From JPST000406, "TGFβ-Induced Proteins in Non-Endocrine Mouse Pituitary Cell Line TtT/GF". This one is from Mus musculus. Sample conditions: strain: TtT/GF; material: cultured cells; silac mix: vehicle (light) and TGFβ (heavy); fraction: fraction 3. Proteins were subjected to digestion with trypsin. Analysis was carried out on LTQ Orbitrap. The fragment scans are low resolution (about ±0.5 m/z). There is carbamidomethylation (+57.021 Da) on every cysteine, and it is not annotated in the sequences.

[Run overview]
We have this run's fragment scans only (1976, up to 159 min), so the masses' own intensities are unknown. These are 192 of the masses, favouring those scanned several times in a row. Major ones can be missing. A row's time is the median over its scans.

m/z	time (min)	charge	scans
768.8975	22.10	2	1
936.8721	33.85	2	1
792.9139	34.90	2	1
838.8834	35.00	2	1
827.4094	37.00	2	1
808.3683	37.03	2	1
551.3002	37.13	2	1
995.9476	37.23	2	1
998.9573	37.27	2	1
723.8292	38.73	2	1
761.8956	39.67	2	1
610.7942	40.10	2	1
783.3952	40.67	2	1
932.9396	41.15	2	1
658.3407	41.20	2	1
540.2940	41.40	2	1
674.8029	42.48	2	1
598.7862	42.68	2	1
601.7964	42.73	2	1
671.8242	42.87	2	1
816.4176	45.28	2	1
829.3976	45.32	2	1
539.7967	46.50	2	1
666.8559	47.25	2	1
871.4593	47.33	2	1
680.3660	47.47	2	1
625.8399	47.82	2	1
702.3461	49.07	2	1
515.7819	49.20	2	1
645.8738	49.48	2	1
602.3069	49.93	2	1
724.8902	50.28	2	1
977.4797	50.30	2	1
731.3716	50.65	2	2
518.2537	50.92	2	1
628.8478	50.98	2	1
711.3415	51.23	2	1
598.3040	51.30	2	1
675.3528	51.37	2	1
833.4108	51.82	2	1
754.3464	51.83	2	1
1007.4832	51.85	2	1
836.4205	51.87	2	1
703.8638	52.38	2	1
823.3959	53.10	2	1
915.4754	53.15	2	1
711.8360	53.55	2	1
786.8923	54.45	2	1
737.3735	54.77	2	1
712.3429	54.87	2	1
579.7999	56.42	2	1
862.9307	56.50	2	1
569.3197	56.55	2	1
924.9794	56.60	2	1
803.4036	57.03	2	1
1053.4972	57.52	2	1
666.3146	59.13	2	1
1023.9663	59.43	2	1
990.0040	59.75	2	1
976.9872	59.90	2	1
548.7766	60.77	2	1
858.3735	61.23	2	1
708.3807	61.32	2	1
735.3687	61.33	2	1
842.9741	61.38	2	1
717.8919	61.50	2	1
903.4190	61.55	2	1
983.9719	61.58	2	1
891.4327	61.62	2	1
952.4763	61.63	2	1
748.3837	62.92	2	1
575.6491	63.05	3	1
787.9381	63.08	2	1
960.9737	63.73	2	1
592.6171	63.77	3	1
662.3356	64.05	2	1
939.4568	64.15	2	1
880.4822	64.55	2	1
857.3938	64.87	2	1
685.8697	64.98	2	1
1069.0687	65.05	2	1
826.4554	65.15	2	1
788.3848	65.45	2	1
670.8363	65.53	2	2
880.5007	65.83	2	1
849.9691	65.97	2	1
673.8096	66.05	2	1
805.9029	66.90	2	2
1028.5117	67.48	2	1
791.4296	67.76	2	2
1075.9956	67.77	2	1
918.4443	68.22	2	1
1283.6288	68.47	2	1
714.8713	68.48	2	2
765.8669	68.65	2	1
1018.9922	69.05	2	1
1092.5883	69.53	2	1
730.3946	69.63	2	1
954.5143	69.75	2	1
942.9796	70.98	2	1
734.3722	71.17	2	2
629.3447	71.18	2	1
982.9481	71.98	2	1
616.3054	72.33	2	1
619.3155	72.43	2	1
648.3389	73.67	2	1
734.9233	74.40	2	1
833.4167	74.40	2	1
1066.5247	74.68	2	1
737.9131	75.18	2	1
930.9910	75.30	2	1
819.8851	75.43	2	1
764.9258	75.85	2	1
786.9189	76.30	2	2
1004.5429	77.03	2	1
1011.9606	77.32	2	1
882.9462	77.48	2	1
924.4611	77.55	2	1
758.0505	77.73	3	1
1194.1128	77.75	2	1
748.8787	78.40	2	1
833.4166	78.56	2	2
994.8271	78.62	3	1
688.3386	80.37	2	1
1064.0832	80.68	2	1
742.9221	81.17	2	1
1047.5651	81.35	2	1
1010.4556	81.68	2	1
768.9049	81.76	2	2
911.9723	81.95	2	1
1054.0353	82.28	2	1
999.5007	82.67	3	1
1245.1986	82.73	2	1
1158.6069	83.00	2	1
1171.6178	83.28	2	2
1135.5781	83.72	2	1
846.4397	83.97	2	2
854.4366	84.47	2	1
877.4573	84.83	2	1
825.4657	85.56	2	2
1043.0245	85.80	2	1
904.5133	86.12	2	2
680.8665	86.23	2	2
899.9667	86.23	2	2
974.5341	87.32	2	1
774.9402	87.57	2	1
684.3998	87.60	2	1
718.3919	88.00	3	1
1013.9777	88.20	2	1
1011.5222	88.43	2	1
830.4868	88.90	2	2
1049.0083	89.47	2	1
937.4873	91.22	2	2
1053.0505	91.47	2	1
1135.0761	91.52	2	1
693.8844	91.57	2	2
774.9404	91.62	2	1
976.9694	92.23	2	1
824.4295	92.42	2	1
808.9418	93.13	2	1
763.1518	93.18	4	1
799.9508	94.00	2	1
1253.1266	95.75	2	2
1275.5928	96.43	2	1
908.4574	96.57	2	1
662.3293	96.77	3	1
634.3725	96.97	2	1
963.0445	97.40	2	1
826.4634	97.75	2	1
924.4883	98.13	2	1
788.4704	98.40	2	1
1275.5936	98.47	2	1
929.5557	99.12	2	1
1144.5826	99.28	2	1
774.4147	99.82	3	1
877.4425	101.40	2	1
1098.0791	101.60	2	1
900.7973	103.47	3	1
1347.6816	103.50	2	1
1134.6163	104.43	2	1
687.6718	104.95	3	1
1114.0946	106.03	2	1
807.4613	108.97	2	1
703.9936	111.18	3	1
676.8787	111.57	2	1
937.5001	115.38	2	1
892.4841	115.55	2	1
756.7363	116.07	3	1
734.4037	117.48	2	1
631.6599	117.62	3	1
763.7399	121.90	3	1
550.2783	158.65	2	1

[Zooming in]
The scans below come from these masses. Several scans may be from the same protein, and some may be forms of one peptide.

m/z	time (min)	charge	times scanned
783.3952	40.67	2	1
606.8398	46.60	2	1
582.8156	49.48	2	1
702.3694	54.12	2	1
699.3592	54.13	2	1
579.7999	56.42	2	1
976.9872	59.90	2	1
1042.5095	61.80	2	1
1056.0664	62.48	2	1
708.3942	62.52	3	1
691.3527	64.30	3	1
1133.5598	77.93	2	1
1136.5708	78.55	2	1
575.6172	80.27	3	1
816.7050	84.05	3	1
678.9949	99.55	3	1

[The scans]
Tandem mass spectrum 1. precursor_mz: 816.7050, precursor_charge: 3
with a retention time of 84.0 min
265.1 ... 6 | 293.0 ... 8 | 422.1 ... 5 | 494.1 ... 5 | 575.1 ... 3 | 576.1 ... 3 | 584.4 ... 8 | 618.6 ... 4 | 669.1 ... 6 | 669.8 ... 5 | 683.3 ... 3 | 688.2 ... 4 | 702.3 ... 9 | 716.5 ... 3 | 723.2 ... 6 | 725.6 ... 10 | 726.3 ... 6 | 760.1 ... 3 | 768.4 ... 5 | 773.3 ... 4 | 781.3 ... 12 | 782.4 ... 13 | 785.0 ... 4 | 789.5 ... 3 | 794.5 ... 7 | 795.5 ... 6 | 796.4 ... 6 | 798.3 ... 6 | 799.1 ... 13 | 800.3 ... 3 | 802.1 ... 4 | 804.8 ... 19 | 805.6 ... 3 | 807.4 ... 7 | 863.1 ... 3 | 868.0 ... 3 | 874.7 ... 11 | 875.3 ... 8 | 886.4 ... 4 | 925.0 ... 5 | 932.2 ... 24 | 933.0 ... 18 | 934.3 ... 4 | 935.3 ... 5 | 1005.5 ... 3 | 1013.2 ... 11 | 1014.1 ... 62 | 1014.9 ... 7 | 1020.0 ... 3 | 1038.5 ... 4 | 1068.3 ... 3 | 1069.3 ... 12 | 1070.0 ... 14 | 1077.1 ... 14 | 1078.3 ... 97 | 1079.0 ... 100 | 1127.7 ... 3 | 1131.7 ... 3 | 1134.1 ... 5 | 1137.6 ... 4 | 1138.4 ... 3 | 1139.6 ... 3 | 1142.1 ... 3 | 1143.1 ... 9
Matched peaks: a2 at 265.1; b2 at 293.0; b3 at 422.1; y12^2 at 725.6; y13^2 at 782.4; b6-H2O at 796.4; y15^2 at 874.7; y16^2 at 932.2; y17^2 at 1014.1; b17^2 at 1020.0; y18^2 at 1079.0; y19^2 at 1143.1
Leading candidate: YEEYDNAIITMMNHPTDAWK(+6) 99%
Source protein: Clathrin heavy chain 1 (Cltc, Q68FD5)

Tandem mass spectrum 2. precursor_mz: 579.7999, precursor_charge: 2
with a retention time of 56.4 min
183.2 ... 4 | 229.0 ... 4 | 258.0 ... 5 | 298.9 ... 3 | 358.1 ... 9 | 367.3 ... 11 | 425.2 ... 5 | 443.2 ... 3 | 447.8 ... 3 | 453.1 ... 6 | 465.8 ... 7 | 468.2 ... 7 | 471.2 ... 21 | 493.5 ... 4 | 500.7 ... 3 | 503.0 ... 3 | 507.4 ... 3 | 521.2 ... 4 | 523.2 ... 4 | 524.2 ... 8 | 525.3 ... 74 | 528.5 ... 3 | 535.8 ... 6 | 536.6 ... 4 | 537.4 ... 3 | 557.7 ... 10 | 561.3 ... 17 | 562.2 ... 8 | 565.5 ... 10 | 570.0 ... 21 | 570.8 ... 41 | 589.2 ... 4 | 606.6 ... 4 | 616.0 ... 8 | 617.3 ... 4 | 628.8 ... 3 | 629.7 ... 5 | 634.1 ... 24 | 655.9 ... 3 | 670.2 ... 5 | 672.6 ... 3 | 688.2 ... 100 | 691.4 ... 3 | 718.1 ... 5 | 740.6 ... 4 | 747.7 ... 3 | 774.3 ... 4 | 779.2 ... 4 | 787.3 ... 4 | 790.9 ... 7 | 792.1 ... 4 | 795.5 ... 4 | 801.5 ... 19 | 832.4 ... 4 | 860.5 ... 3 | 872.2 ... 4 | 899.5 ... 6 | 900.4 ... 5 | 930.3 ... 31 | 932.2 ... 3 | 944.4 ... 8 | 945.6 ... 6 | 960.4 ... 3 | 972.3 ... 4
Matched peaks: b2 at 229.0; b3 at 358.1; y2 at 367.3; b4-H2O at 453.1; y3 at 468.2; b4 at 471.2; y4 at 525.3; precursor-H2O^2 at 570.8; b5 at 634.1; y5-H2O at 670.2; y5 at 688.2; b6 at 691.4; b7-H2O at 774.3; y6 at 801.5; y7 at 930.3; b8-H2O at 960.4
Leading candidate: LDELYGTWR(+6) 99%
Source protein: Large ribosomal subunit protein uL4 (Rpl4, Q9D8E6)

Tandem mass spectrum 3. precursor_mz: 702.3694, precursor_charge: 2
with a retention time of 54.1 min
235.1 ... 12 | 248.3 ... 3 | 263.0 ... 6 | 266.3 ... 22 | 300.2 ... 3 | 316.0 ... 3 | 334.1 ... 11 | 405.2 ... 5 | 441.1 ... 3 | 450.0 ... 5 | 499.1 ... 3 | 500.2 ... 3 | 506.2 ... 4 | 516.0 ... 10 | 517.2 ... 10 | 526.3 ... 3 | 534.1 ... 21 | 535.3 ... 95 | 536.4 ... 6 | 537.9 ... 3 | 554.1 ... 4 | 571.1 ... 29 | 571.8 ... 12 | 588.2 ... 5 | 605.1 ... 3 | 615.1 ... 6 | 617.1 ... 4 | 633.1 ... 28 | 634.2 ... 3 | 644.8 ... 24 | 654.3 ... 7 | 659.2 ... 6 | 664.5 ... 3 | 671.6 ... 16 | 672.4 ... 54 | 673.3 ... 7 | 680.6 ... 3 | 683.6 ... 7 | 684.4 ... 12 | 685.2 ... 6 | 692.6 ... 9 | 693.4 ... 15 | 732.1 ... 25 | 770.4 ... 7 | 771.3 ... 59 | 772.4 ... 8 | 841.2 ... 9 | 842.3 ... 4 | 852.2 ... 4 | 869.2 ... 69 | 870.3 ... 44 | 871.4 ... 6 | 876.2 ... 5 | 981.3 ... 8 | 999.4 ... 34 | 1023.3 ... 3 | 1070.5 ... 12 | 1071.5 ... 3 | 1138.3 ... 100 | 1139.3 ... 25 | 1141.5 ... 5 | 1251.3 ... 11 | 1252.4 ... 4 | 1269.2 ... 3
Matched peaks: a2 at 235.1; b2 at 263.0; y2 at 266.3; b3-H2O at 316.0; b3 at 334.1; b4 at 405.2; a5 at 506.2; b5-H2O at 516.0; y5-H2O at 517.2; b5 at 534.1; y5 at 535.3; y5 13C at 536.4; y11^2 at 571.1; b6-H2O at 615.1; b6 at 633.1; b6 13C at 634.2; y12^2 at 644.8; y6-H2O at 654.3; y6 at 672.4; y6 13C at 673.3; precursor-H2O^2 at 693.4; b7 at 732.1; y7 at 771.3; y7 13C at 772.4; b8 at 869.2; y9-H2O at 981.3; y9 at 999.4; b10 at 1023.3; y10 at 1070.5; y10 13C at 1071.5; b11 at 1138.3; b11 13C at 1139.3; y11 at 1141.5; b12 at 1251.3; b12 13C at 1252.4
Leading candidate: DFAAEVVHPGDLK(+6) 99%
Source protein: Tyrosine--tRNA ligase, cytoplasmic (Yars1, Q91WQ3)

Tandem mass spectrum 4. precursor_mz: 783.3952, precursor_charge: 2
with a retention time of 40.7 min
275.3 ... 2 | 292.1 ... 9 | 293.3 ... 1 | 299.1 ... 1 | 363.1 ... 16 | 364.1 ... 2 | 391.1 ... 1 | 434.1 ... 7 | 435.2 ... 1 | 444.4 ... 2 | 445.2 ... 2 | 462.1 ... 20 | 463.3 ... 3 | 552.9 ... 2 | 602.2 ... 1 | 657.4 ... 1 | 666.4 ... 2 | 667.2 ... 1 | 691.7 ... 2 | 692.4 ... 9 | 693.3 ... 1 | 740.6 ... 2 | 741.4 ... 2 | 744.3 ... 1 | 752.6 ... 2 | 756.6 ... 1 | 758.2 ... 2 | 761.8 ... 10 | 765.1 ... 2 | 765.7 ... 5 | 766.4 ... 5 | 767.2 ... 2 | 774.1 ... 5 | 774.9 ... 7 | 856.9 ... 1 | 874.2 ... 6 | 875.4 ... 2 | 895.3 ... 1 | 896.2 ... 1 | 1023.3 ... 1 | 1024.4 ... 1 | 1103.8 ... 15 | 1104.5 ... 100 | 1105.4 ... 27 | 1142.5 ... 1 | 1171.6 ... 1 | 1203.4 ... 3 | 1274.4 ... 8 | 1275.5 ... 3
Matched peaks: b2 at 292.1; b3 at 363.1; b3 13C at 364.1; a4 at 434.1; b4 at 462.1; b4 13C at 463.3; y10^2 at 552.9; y6 at 692.4; y6 13C at 693.3; b8 at 874.2; b8 13C at 875.4; y10 at 1104.5; y10 13C at 1105.4; y11 at 1203.4; y12 at 1274.4; y12 13C at 1275.5
Leading candidate: YQAVPSEVPSEEPK(+6) 85%
Source protein: Eukaryotic translation initiation factor 2A (Eif2a, Q8BJW6)

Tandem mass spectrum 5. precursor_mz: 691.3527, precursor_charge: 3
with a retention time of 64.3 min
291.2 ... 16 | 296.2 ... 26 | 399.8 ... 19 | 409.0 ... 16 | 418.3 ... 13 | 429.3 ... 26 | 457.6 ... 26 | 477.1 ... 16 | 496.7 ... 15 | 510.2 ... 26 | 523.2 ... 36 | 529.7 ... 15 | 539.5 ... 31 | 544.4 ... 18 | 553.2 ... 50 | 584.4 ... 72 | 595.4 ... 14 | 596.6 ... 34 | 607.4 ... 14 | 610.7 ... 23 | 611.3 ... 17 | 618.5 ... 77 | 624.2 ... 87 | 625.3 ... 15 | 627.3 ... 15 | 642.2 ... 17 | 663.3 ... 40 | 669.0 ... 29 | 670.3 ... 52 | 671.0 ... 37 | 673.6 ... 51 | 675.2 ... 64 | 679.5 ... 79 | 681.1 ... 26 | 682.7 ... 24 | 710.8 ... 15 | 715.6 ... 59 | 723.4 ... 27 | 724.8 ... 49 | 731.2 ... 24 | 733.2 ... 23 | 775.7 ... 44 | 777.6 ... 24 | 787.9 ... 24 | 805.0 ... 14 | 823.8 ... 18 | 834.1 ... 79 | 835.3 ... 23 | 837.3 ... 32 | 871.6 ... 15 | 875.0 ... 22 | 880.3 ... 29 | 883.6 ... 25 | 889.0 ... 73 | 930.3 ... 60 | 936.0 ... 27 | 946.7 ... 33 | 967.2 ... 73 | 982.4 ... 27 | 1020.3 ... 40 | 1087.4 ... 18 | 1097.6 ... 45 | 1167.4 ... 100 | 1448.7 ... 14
Matched peaks: y2 at 296.2; y3 at 409.0; b9^2 at 496.7; y4 at 523.2; b10^2 at 553.2; y10^2 at 584.4; b11^2 at 610.7; y5 at 624.2; y5 13C at 625.3; b12^2 at 675.2; y6 at 723.4; b13^2 at 724.8; b14^2 at 775.7; b16^2 at 889.0; y16^2 at 936.0; b17^2 at 946.7; y8 at 967.2; b10-H2O at 1087.4; y10 at 1167.4; b13 at 1448.7
Leading candidate: SNPVHEIQSLDEVTNLDR(+6) 99%
Source protein: Endoplasmic reticulum resident protein 44 (Erp44, Q9D1Q6)

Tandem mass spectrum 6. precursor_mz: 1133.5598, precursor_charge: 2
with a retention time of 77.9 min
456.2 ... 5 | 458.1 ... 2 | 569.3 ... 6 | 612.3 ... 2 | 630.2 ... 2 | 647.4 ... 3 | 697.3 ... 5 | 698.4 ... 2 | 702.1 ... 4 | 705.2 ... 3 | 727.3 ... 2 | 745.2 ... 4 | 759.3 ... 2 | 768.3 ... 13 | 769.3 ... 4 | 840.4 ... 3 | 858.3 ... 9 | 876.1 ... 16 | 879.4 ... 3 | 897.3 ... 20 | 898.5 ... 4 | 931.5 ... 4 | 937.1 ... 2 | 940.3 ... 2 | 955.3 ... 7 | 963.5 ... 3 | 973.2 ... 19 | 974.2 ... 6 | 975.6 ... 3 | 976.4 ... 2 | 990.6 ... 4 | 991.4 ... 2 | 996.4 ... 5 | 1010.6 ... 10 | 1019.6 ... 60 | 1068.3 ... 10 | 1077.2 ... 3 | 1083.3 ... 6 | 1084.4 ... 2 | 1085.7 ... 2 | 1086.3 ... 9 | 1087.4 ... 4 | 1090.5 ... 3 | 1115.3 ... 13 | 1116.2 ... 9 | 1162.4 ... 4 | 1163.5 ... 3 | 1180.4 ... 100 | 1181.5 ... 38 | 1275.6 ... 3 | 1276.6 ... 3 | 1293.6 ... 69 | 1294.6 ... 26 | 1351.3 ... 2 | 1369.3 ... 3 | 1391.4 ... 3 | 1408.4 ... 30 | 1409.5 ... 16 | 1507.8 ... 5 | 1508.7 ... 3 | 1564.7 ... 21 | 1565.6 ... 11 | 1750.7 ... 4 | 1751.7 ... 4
Matched peaks: y4 at 456.2; y5 at 569.3; y12^2 at 647.4; y6 at 697.3; y6 13C at 698.4; b6 at 702.1; b7 at 759.3; y7 at 768.3; y7 13C at 769.3; b8-H2O at 840.4; b8 at 858.3; y16^2 at 876.1; y8-H2O at 879.4; y8 at 897.3; y17^2 at 940.3; b9-H2O at 955.3; b9 at 973.2; b9 13C at 974.2; y9 at 996.4; y19-H2O^2 at 1010.6; y19^2 at 1019.6; b10-H2O at 1068.3; y10 at 1083.3; y10 13C at 1084.4; b10 at 1086.3; b10 13C at 1087.4; y11-H2O at 1162.4; y11 at 1180.4; y11 13C at 1181.5; y12-H2O at 1275.6; y12 at 1293.6; y12 13C at 1294.6; y13 at 1408.4; y13 13C at 1409.5; y14 at 1507.8; y14 13C at 1508.7; y15 at 1564.7; y15 13C at 1565.6; y16 at 1750.7; y16 13C at 1751.7
Leading candidate: IDSAEWGVDLPSVEAQLGSHR 99%
Source protein: Plectin (Plec, Q9QXS1)

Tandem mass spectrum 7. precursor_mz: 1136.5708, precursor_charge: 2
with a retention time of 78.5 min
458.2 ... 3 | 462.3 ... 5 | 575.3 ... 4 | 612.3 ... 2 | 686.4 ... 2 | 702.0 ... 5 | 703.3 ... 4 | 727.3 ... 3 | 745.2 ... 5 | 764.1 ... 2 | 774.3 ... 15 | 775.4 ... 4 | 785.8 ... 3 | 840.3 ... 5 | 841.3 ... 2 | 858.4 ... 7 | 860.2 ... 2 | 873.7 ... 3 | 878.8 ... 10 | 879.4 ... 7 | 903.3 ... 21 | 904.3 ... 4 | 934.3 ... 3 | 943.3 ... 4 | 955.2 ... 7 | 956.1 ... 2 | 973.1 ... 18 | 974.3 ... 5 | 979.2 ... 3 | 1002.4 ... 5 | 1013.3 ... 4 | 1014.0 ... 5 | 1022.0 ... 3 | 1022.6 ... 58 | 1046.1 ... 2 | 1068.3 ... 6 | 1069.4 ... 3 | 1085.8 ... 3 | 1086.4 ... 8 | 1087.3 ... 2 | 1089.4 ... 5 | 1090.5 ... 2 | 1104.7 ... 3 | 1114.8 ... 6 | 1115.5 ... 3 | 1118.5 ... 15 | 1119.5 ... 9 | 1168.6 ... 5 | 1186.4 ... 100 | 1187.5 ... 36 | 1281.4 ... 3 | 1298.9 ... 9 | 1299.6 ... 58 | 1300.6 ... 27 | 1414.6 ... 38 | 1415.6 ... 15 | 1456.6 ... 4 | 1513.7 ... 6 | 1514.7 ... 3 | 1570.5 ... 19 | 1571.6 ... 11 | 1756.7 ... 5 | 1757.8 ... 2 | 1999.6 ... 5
Against scan 6, the neutral mass is about 6.02 Da heavier. The peaks in common include scan 6's b6, b8, b9 and b10. Moved by the same mass: scan 6's y4 to 462.3, y5 to 575.3, y7 to 774.3, y8 to 903.3, y9 to 1002.4.
Matched peaks: y4 at 462.3; y5 at 575.3; y6-NH3 at 686.4; b6 at 702.0; y7 at 774.3; y7 13C at 775.4; y15^2 at 785.8; b8-H2O at 840.3; b8-H2O 13C at 841.3; b8 at 858.4; y16^2 at 878.8; y8 at 903.3; y8 13C at 904.3; y17^2 at 943.3; b9-H2O at 955.2; b9-H2O 13C at 956.1; b9 at 973.1; b9 13C at 974.3; y18^2 at 979.2; y9 at 1002.4; y19^2 at 1022.6; b10-H2O at 1068.3; b10-H2O 13C at 1069.4; b10 at 1086.4; b10 13C at 1087.3; y10 at 1089.4; y10 13C at 1090.5; y11-H2O at 1168.6; y11 at 1186.4; y11 13C at 1187.5; y12-H2O at 1281.4; y12 at 1299.6; y12 13C at 1300.6; y13 at 1414.6; y13 13C at 1415.6; y14 at 1513.7; y14 13C at 1514.7; y15 at 1570.5; y15 13C at 1571.6; y16 at 1756.7; y16 13C at 1757.8
Leading candidate: IDSAEWGVDLPSVEAQLGSHR(+6) 99%
Source protein: Plectin (Plec, Q9QXS1)

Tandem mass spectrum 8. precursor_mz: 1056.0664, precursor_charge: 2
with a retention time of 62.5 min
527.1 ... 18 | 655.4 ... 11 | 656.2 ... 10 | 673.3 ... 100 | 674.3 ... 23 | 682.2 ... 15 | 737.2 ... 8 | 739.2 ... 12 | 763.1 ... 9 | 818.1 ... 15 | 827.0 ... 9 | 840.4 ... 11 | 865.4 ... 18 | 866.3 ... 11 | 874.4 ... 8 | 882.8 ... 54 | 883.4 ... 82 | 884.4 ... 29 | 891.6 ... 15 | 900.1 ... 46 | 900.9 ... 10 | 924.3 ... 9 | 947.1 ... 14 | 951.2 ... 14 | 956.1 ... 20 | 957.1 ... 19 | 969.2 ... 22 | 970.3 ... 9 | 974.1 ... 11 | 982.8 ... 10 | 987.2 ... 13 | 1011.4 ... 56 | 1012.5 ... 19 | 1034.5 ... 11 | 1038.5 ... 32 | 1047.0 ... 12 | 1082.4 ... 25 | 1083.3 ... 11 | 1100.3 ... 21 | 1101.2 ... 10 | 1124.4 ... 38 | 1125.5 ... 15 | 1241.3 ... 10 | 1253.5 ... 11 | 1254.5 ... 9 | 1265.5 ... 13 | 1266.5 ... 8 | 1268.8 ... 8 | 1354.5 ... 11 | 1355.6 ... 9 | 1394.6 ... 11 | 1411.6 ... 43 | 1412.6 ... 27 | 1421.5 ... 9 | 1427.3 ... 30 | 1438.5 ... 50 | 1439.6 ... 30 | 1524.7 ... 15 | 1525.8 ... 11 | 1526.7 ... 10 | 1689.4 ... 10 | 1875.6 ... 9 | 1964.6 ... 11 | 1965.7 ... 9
Matched peaks: y6 at 673.3; y6 13C at 674.3; b6-H2O at 682.2; b7-H2O at 739.2; y14^2 at 763.1; y15^2 at 827.0; b8-H2O at 840.4; y8-H2O at 865.4; y8-H2O 13C at 866.3; y8 at 883.4; y8 13C at 884.4; y16^2 at 891.6; y17^2 at 956.1; b9-H2O at 969.2; b9 at 987.2; y9 at 1011.4; y9 13C at 1012.5; precursor-H2O^2 at 1047.0; b10-H2O at 1082.4; b10 at 1100.3; b10 13C at 1101.2; y10 at 1124.4; y10 13C at 1125.5; y11 at 1253.5; y11 13C at 1254.5; y12 at 1354.5; y12 13C at 1355.6; y13-NH3 at 1394.6; y13 at 1411.6; y13 13C at 1412.6; b13-NH3 at 1421.5; b13 at 1438.5; b13 13C at 1439.6; y14 at 1524.7; y14 13C at 1525.8
Leading candidate: SIEEQLGTEIKPIPSNIDK 99%
Source protein: Probable ATP-dependent RNA helicase DDX6 (Ddx6, P54823)

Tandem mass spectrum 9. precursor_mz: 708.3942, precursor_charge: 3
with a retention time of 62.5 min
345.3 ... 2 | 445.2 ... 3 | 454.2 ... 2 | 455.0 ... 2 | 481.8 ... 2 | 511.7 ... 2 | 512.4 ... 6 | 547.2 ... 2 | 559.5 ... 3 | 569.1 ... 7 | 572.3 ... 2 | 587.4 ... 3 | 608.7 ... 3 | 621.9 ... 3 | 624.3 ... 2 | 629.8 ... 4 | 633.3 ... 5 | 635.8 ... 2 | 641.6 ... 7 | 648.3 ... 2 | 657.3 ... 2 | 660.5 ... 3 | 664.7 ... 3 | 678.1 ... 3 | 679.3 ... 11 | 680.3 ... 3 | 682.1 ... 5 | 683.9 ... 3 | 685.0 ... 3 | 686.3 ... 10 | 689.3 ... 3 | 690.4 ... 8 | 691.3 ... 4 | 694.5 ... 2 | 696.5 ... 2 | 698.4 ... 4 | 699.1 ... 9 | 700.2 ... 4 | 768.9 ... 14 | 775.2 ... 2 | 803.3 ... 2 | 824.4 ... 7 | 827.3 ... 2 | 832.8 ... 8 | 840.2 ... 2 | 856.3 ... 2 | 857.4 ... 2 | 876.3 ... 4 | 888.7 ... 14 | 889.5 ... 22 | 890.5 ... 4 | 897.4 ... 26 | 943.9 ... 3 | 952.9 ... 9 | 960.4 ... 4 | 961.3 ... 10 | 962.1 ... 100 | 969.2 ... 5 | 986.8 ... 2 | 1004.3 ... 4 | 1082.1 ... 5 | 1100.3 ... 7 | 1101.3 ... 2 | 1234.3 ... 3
Relative to scan 8, this peptide measures about 12.04 Da heavier. Shifted by that mass, divided by the ion's charge: that scan's y14^2 to 768.9, y16^2 to 897.4, y17^2 to 962.1.
Matched peaks: y9^2 at 512.4; b5 at 587.4; y11^2 at 633.3; y6 at 679.3; y6 13C at 680.3; y12^2 at 683.9; y14^2 at 768.9; y16-H2O^2 at 888.7; y8 at 889.5; y8 13C at 890.5; y16^2 at 897.4; y17-H2O^2 at 952.9; y17^2 at 962.1
Leading candidate: SIEEQLGTEIK(+6)PIPSNIDK(+6) 99%
Source protein: Probable ATP-dependent RNA helicase DDX6 (Ddx6, P54823)

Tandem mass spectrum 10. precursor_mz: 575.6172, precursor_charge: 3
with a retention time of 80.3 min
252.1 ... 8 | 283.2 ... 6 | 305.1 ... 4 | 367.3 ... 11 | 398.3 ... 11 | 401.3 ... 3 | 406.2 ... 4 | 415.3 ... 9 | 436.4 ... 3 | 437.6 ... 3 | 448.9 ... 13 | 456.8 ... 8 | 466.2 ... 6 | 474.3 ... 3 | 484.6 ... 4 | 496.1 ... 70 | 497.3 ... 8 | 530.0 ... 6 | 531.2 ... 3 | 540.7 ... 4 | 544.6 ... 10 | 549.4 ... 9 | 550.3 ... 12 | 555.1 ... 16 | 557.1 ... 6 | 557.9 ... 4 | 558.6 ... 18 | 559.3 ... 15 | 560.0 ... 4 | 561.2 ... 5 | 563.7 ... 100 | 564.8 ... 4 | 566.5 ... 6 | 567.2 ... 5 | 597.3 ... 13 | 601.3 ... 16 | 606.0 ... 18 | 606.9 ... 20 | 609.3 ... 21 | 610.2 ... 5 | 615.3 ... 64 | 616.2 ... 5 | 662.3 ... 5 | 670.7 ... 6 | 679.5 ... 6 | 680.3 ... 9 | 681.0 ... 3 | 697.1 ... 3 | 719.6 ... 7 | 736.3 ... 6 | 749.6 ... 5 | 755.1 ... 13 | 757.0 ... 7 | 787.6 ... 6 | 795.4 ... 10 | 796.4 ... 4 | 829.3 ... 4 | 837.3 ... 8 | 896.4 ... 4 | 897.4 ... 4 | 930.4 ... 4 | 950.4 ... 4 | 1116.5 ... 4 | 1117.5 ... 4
Matched peaks: y2 at 252.1; y3 at 367.3; y6^2 at 398.3; b7^2 at 415.3; y7^2 at 448.9; y4 at 496.1; y4 13C at 497.3; b9^2 at 558.6; b5-H2O at 597.3; y5 at 609.3; y5 13C at 610.2; b10^2 or b5 at 615.3; b11^2 at 680.3; y12^2 at 755.1; y6 at 795.4; y6 13C at 796.4; b7 at 829.3; y7 at 896.4; b8 at 930.4; b9 at 1116.5
Leading candidate: DTFNHLTTWLEDAR(+6) 99%
Source protein: Ras-related protein Rab-2A (Rab2a, P53994)

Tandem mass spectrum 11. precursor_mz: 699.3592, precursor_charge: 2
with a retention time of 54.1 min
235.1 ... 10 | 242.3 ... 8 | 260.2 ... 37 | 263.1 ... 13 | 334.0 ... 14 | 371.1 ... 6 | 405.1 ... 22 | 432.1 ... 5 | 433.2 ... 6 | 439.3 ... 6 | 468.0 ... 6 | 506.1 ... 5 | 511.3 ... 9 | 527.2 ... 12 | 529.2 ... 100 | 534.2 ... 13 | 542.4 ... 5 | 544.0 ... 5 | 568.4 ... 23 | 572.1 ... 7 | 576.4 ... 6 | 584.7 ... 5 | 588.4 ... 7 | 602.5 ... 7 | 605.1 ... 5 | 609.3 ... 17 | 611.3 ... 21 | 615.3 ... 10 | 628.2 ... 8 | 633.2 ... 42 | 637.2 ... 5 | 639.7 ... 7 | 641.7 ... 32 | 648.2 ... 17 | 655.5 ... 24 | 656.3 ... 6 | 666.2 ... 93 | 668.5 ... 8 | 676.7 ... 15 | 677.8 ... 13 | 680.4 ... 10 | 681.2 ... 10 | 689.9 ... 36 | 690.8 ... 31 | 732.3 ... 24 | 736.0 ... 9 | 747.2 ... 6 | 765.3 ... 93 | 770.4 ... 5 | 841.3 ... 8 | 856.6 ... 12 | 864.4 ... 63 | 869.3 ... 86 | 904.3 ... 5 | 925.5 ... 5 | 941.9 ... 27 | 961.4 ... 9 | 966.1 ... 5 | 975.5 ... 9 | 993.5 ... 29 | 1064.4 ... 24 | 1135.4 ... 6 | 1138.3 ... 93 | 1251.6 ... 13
Against scan 3, this peptide measures about 6.02 Da lighter. The peaks in common include scan 3's b3, b4, b5, b6, b7, b8, b11 and b12. Moved by the same mass: that scan's y2 to 260.2, y5 to 529.2, y6 to 666.2, y7 to 765.3, y9 to 993.5.
Matched peaks: a2 at 235.1; y2 at 260.2; b2 at 263.1; b3 at 334.0; b4 at 405.1; y4 at 432.1; a5 at 506.1; y5-H2O at 511.3; y5 at 529.2; b5 at 534.2; y11^2 at 568.4; b6-H2O at 615.3; b6 at 633.2; y12^2 at 641.7; y6-H2O at 648.2; y6 at 666.2; precursor-H2O^2 at 689.9; b7 at 732.3; y7-H2O at 747.2; y7 at 765.3; a8 at 841.3; y8 at 864.4; b8 at 869.3; y9-H2O at 975.5; y9 at 993.5; y10 at 1064.4; y11 at 1135.4; b11 at 1138.3; b12 at 1251.6
Leading candidate: DFAAEVVHPGDLK 99%
Source protein: Tyrosine--tRNA ligase, cytoplasmic (Yars1, Q91WQ3)

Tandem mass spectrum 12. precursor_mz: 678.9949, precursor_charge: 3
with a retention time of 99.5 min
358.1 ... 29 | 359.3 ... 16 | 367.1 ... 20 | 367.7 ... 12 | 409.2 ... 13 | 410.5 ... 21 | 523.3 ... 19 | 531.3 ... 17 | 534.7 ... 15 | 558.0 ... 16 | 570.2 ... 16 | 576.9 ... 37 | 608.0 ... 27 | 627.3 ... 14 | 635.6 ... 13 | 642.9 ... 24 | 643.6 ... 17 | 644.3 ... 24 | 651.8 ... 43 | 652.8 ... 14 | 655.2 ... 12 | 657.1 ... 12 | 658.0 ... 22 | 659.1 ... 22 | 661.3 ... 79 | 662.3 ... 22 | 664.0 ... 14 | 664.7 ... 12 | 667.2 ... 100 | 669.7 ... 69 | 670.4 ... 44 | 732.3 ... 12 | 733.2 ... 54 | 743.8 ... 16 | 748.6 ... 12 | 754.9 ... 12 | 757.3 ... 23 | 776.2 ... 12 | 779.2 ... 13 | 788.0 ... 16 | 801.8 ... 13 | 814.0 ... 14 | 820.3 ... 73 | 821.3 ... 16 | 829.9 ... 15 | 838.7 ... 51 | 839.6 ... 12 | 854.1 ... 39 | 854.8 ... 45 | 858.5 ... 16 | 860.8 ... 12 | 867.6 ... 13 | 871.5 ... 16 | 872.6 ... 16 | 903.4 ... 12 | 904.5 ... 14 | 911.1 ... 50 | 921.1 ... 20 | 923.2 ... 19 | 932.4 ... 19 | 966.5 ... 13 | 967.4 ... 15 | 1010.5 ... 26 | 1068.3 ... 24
Matched peaks: y3 at 409.2; b9^2 at 534.7; b11^2 at 651.8; y6 at 733.2; a7 at 779.2; b14^2 at 814.0; y7 at 820.3; y7 13C at 821.3; b8 at 921.1; y8 at 967.4; b9 at 1068.3
Leading candidate: ATENDIYNFFSPLNPMR(+6) 99%
Source protein: Heterogeneous nuclear ribonucleoprotein H2 (Hnrnph2, P70333)

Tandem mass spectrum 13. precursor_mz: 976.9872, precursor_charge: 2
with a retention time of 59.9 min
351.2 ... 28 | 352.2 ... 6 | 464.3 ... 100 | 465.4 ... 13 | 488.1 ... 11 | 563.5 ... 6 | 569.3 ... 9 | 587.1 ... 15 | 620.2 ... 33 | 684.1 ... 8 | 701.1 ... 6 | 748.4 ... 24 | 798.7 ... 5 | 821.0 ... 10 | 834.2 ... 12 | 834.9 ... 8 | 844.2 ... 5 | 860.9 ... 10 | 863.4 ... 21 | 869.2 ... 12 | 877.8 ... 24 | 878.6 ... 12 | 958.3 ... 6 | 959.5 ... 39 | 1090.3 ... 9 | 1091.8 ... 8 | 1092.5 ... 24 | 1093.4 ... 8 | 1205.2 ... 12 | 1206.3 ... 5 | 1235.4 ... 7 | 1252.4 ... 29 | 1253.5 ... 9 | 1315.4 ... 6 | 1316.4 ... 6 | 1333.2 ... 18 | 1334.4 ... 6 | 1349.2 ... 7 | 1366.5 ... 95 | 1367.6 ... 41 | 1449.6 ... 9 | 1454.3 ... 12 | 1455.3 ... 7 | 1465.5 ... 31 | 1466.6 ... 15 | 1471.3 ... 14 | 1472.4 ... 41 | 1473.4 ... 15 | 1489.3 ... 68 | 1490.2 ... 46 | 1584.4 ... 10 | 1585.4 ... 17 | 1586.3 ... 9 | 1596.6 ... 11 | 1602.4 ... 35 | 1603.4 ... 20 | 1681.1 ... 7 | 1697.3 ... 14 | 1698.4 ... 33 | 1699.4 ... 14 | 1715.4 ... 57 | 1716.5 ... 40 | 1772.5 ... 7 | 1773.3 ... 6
Matched peaks: y3 at 351.2; y3 13C at 352.2; y4 at 464.3; y4 13C at 465.4; b5 at 488.1; y5 at 563.5; b6-H2O at 569.3; b6 at 587.1; y6 at 620.2; b7-NH3 at 684.1; b7 at 701.1; y7 at 748.4; y14^2 at 798.7; y15^2 at 834.2; b8-NH3 at 844.2; y8 at 863.4; y16^2 at 877.8; b9-NH3 at 958.3; b10 at 1090.3; y10 at 1092.5; y10 13C at 1093.4; b11 at 1205.2; b11 13C at 1206.3; y11-NH3 at 1235.4; y11 at 1252.4; y11 13C at 1253.5; b12-H2O at 1315.4; b12-NH3 at 1316.4; b12 at 1333.2; b12 13C at 1334.4; y12 at 1366.5; y12 13C at 1367.6; y13 at 1465.5; y13 13C at 1466.6; b14-H2O at 1471.3; b14-NH3 at 1472.4; b14-NH3 13C at 1473.4; b14 at 1489.3; b14 13C at 1490.2; b15-H2O at 1584.4; b15-NH3 at 1585.4; b15-NH3 13C at 1586.3; y14 at 1596.6; b15 at 1602.4; b15 13C at 1603.4; b16 at 1715.4; b16 13C at 1716.5; b17 at 1772.5
Leading candidate: VVSAMVNCNDDQGVLLGR(+6) 99%
Source protein: Protein-glutamine gamma-glutamyltransferase 2 (Tgm2, P21981)

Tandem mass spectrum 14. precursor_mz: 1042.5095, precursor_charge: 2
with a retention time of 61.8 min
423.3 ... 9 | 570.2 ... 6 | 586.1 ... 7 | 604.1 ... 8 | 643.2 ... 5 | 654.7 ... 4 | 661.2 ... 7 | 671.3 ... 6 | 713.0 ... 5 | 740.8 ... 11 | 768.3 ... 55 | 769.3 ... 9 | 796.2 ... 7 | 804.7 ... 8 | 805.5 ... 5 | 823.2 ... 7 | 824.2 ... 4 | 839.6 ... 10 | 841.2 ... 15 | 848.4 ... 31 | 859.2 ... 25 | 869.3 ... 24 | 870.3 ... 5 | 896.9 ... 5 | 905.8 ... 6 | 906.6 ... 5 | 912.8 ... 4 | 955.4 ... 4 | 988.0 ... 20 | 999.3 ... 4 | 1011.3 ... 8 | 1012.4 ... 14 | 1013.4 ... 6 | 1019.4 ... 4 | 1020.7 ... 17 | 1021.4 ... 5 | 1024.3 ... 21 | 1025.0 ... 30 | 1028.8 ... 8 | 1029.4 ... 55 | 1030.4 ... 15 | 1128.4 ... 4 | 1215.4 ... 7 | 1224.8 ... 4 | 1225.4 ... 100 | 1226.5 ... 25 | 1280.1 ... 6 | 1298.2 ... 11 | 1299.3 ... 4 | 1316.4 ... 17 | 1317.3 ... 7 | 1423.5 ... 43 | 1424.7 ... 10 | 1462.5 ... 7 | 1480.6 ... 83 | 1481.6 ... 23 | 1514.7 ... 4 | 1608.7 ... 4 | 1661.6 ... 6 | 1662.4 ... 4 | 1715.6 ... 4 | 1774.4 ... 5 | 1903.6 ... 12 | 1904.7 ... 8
Matched peaks: y3 at 423.3; y4 at 570.2; b6-H2O at 586.1; b6 at 604.1; b7-H2O at 643.2; y11-H2O^2 at 654.7; b7 at 661.2; y5 at 671.3; y13^2 at 740.8; y6 at 768.3; y6 13C at 769.3; y14^2 at 804.7; b9-H2O at 841.2; y15^2 at 848.4; b9 at 859.2; y7 at 869.3; y7 13C at 870.3; y16-H2O^2 at 896.9; y16^2 at 905.8; y17^2 at 955.4; y8-H2O at 1011.3; y8-NH3 at 1012.4; y8-NH3 13C at 1013.4; y8 at 1029.4; y8 13C at 1030.4; y9 at 1128.4; b12 at 1215.4; y10 at 1225.4; y10 13C at 1226.5; b13 at 1316.4; b13 13C at 1317.3; y12 at 1423.5; y12 13C at 1424.7; y13-H2O at 1462.5; y13 at 1480.6; y13 13C at 1481.6; y14 at 1608.7; b16 at 1661.6; b16 13C at 1662.4; b18 at 1903.6; b18 13C at 1904.7
Leading candidate: SSVDSQGPTPVCTPTFLER(+6) 99%
Source protein: MKI67 FHA domain-interacting nucleolar phosphoprotein (Nifk, Q91VE6)

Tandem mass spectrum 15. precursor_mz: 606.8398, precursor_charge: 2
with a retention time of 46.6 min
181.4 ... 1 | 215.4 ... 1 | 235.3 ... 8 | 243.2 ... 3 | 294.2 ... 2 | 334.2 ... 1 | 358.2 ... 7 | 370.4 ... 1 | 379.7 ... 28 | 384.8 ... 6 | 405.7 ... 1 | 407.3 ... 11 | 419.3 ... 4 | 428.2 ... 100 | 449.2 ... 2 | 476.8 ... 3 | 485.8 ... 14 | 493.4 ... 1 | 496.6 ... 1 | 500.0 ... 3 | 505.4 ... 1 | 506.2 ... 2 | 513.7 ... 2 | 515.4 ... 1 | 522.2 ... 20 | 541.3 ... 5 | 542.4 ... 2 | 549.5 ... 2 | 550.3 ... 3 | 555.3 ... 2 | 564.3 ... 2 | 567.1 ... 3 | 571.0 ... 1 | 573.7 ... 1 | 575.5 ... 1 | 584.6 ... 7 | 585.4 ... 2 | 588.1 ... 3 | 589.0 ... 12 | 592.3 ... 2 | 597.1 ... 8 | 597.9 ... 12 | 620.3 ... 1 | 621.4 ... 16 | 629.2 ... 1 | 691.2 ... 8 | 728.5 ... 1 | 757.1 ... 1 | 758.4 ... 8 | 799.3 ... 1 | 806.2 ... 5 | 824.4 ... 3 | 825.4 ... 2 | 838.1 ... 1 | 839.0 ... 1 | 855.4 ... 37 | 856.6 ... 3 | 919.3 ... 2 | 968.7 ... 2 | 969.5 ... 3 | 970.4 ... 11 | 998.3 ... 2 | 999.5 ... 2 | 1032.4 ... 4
Matched peaks: b2 at 243.2; b3 at 358.2; y6^2 at 379.7; y3 at 407.3; y7-H2O^2 at 419.3; y7^2 at 428.2; y8-H2O^2 at 476.8; y8^2 at 485.8; y4 at 522.2; y9-H2O^2 at 541.3; y9^2 at 550.3; precursor-H2O^2 at 597.9; y5 at 621.4; b6 at 691.2; y6 at 758.4; b7 at 806.2; y7 at 855.4; y7 13C at 856.6; b8 at 919.3; y8 at 970.4; b9 at 1032.4
Leading candidate: LEDPHVDIIR(+6) 99%
Source protein: Transmembrane protein 43 (Tmem43, Q9DBS1)

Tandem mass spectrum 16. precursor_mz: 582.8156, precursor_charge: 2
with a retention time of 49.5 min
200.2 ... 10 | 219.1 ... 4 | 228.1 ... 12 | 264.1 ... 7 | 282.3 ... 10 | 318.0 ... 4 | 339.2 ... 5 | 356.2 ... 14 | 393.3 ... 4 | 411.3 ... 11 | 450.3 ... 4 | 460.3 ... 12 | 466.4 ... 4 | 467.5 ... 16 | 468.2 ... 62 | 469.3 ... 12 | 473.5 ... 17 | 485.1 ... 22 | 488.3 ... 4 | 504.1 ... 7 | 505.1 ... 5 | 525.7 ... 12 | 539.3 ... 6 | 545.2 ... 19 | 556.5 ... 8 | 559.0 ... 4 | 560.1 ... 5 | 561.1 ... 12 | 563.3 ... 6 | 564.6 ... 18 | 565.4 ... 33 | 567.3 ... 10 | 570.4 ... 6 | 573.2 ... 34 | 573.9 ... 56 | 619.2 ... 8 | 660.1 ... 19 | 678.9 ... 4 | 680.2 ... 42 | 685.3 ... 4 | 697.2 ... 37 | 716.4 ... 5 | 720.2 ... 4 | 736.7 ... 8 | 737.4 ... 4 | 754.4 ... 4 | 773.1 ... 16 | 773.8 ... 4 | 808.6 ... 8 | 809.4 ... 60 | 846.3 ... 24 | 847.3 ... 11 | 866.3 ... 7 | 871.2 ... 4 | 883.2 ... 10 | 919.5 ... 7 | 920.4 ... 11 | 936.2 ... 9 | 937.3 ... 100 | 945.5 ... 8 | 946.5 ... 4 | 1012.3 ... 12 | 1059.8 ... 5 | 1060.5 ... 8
Matched peaks: a2 at 200.2; b2 at 228.1; y2-H2O at 264.1; y2 or y5-H2O^2 at 282.3; b3-NH3 at 339.2; b3 at 356.2; y3 at 411.3; y4-H2O at 450.3; y8-H2O^2 at 460.3; y4 at 468.2; y4 13C at 469.3; b4 at 485.1; y9^2 at 525.7; y5-H2O at 563.3; b5-NH3 at 567.3; precursor-H2O^2 at 573.9; y6 at 680.2; b6 at 697.2; b7-NH3 at 737.4; b7 at 754.4; y7 at 809.4; b8-NH3 at 866.3; b8 at 883.2; y8-H2O at 919.5; y8-NH3 at 920.4; y8 at 937.3; b9 at 1012.3
Leading candidate: NLQEVLGEEK(+6) 99%
Source protein: Tyrosine--tRNA ligase, cytoplasmic (Yars1, Q91WQ3)

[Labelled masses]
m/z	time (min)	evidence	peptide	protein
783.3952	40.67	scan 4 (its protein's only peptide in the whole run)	YQAVPSEVPSEEPK(+6)	Eif2a (rests on one peptide)
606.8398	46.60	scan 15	LEDPHVDIIR(+6)	Tmem43
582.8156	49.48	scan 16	NLQEVLGEEK(+6)	Yars1
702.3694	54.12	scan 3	DFAAEVVHPGDLK(+6)	Yars1
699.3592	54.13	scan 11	DFAAEVVHPGDLK	Yars1
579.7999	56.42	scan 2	LDELYGTWR(+6)	Rpl4
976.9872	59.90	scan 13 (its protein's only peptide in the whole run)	VVSAMVNCNDDQGVLLGR(+6)	Tgm2 (rests on one peptide)
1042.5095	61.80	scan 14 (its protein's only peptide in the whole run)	SSVDSQGPTPVCTPTFLER(+6)	Nifk (rests on one peptide)
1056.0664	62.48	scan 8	SIEEQLGTEIKPIPSNIDK	Ddx6
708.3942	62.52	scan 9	SIEEQLGTEIK(+6)PIPSNIDK(+6)	Ddx6
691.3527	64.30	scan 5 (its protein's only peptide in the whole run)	SNPVHEIQSLDEVTNLDR(+6)	Erp44 (rests on one peptide)
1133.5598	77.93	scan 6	IDSAEWGVDLPSVEAQLGSHR	Plec
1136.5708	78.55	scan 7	IDSAEWGVDLPSVEAQLGSHR(+6)	Plec
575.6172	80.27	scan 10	DTFNHLTTWLEDAR(+6)	Rab2a
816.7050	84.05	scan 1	YEEYDNAIITMMNHPTDAWK(+6)	Cltc
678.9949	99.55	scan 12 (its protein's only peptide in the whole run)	ATENDIYNFFSPLNPMR(+6)	Hnrnph2 (rests on one peptide)

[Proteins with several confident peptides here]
- Scans 3, 11 and 16: 2 peptides of Tyrosine--tRNA ligase, cytoplasmic (Yars1, Q91WQ3). These scans cover residues 17-26 and 298-310 of its 528 residues.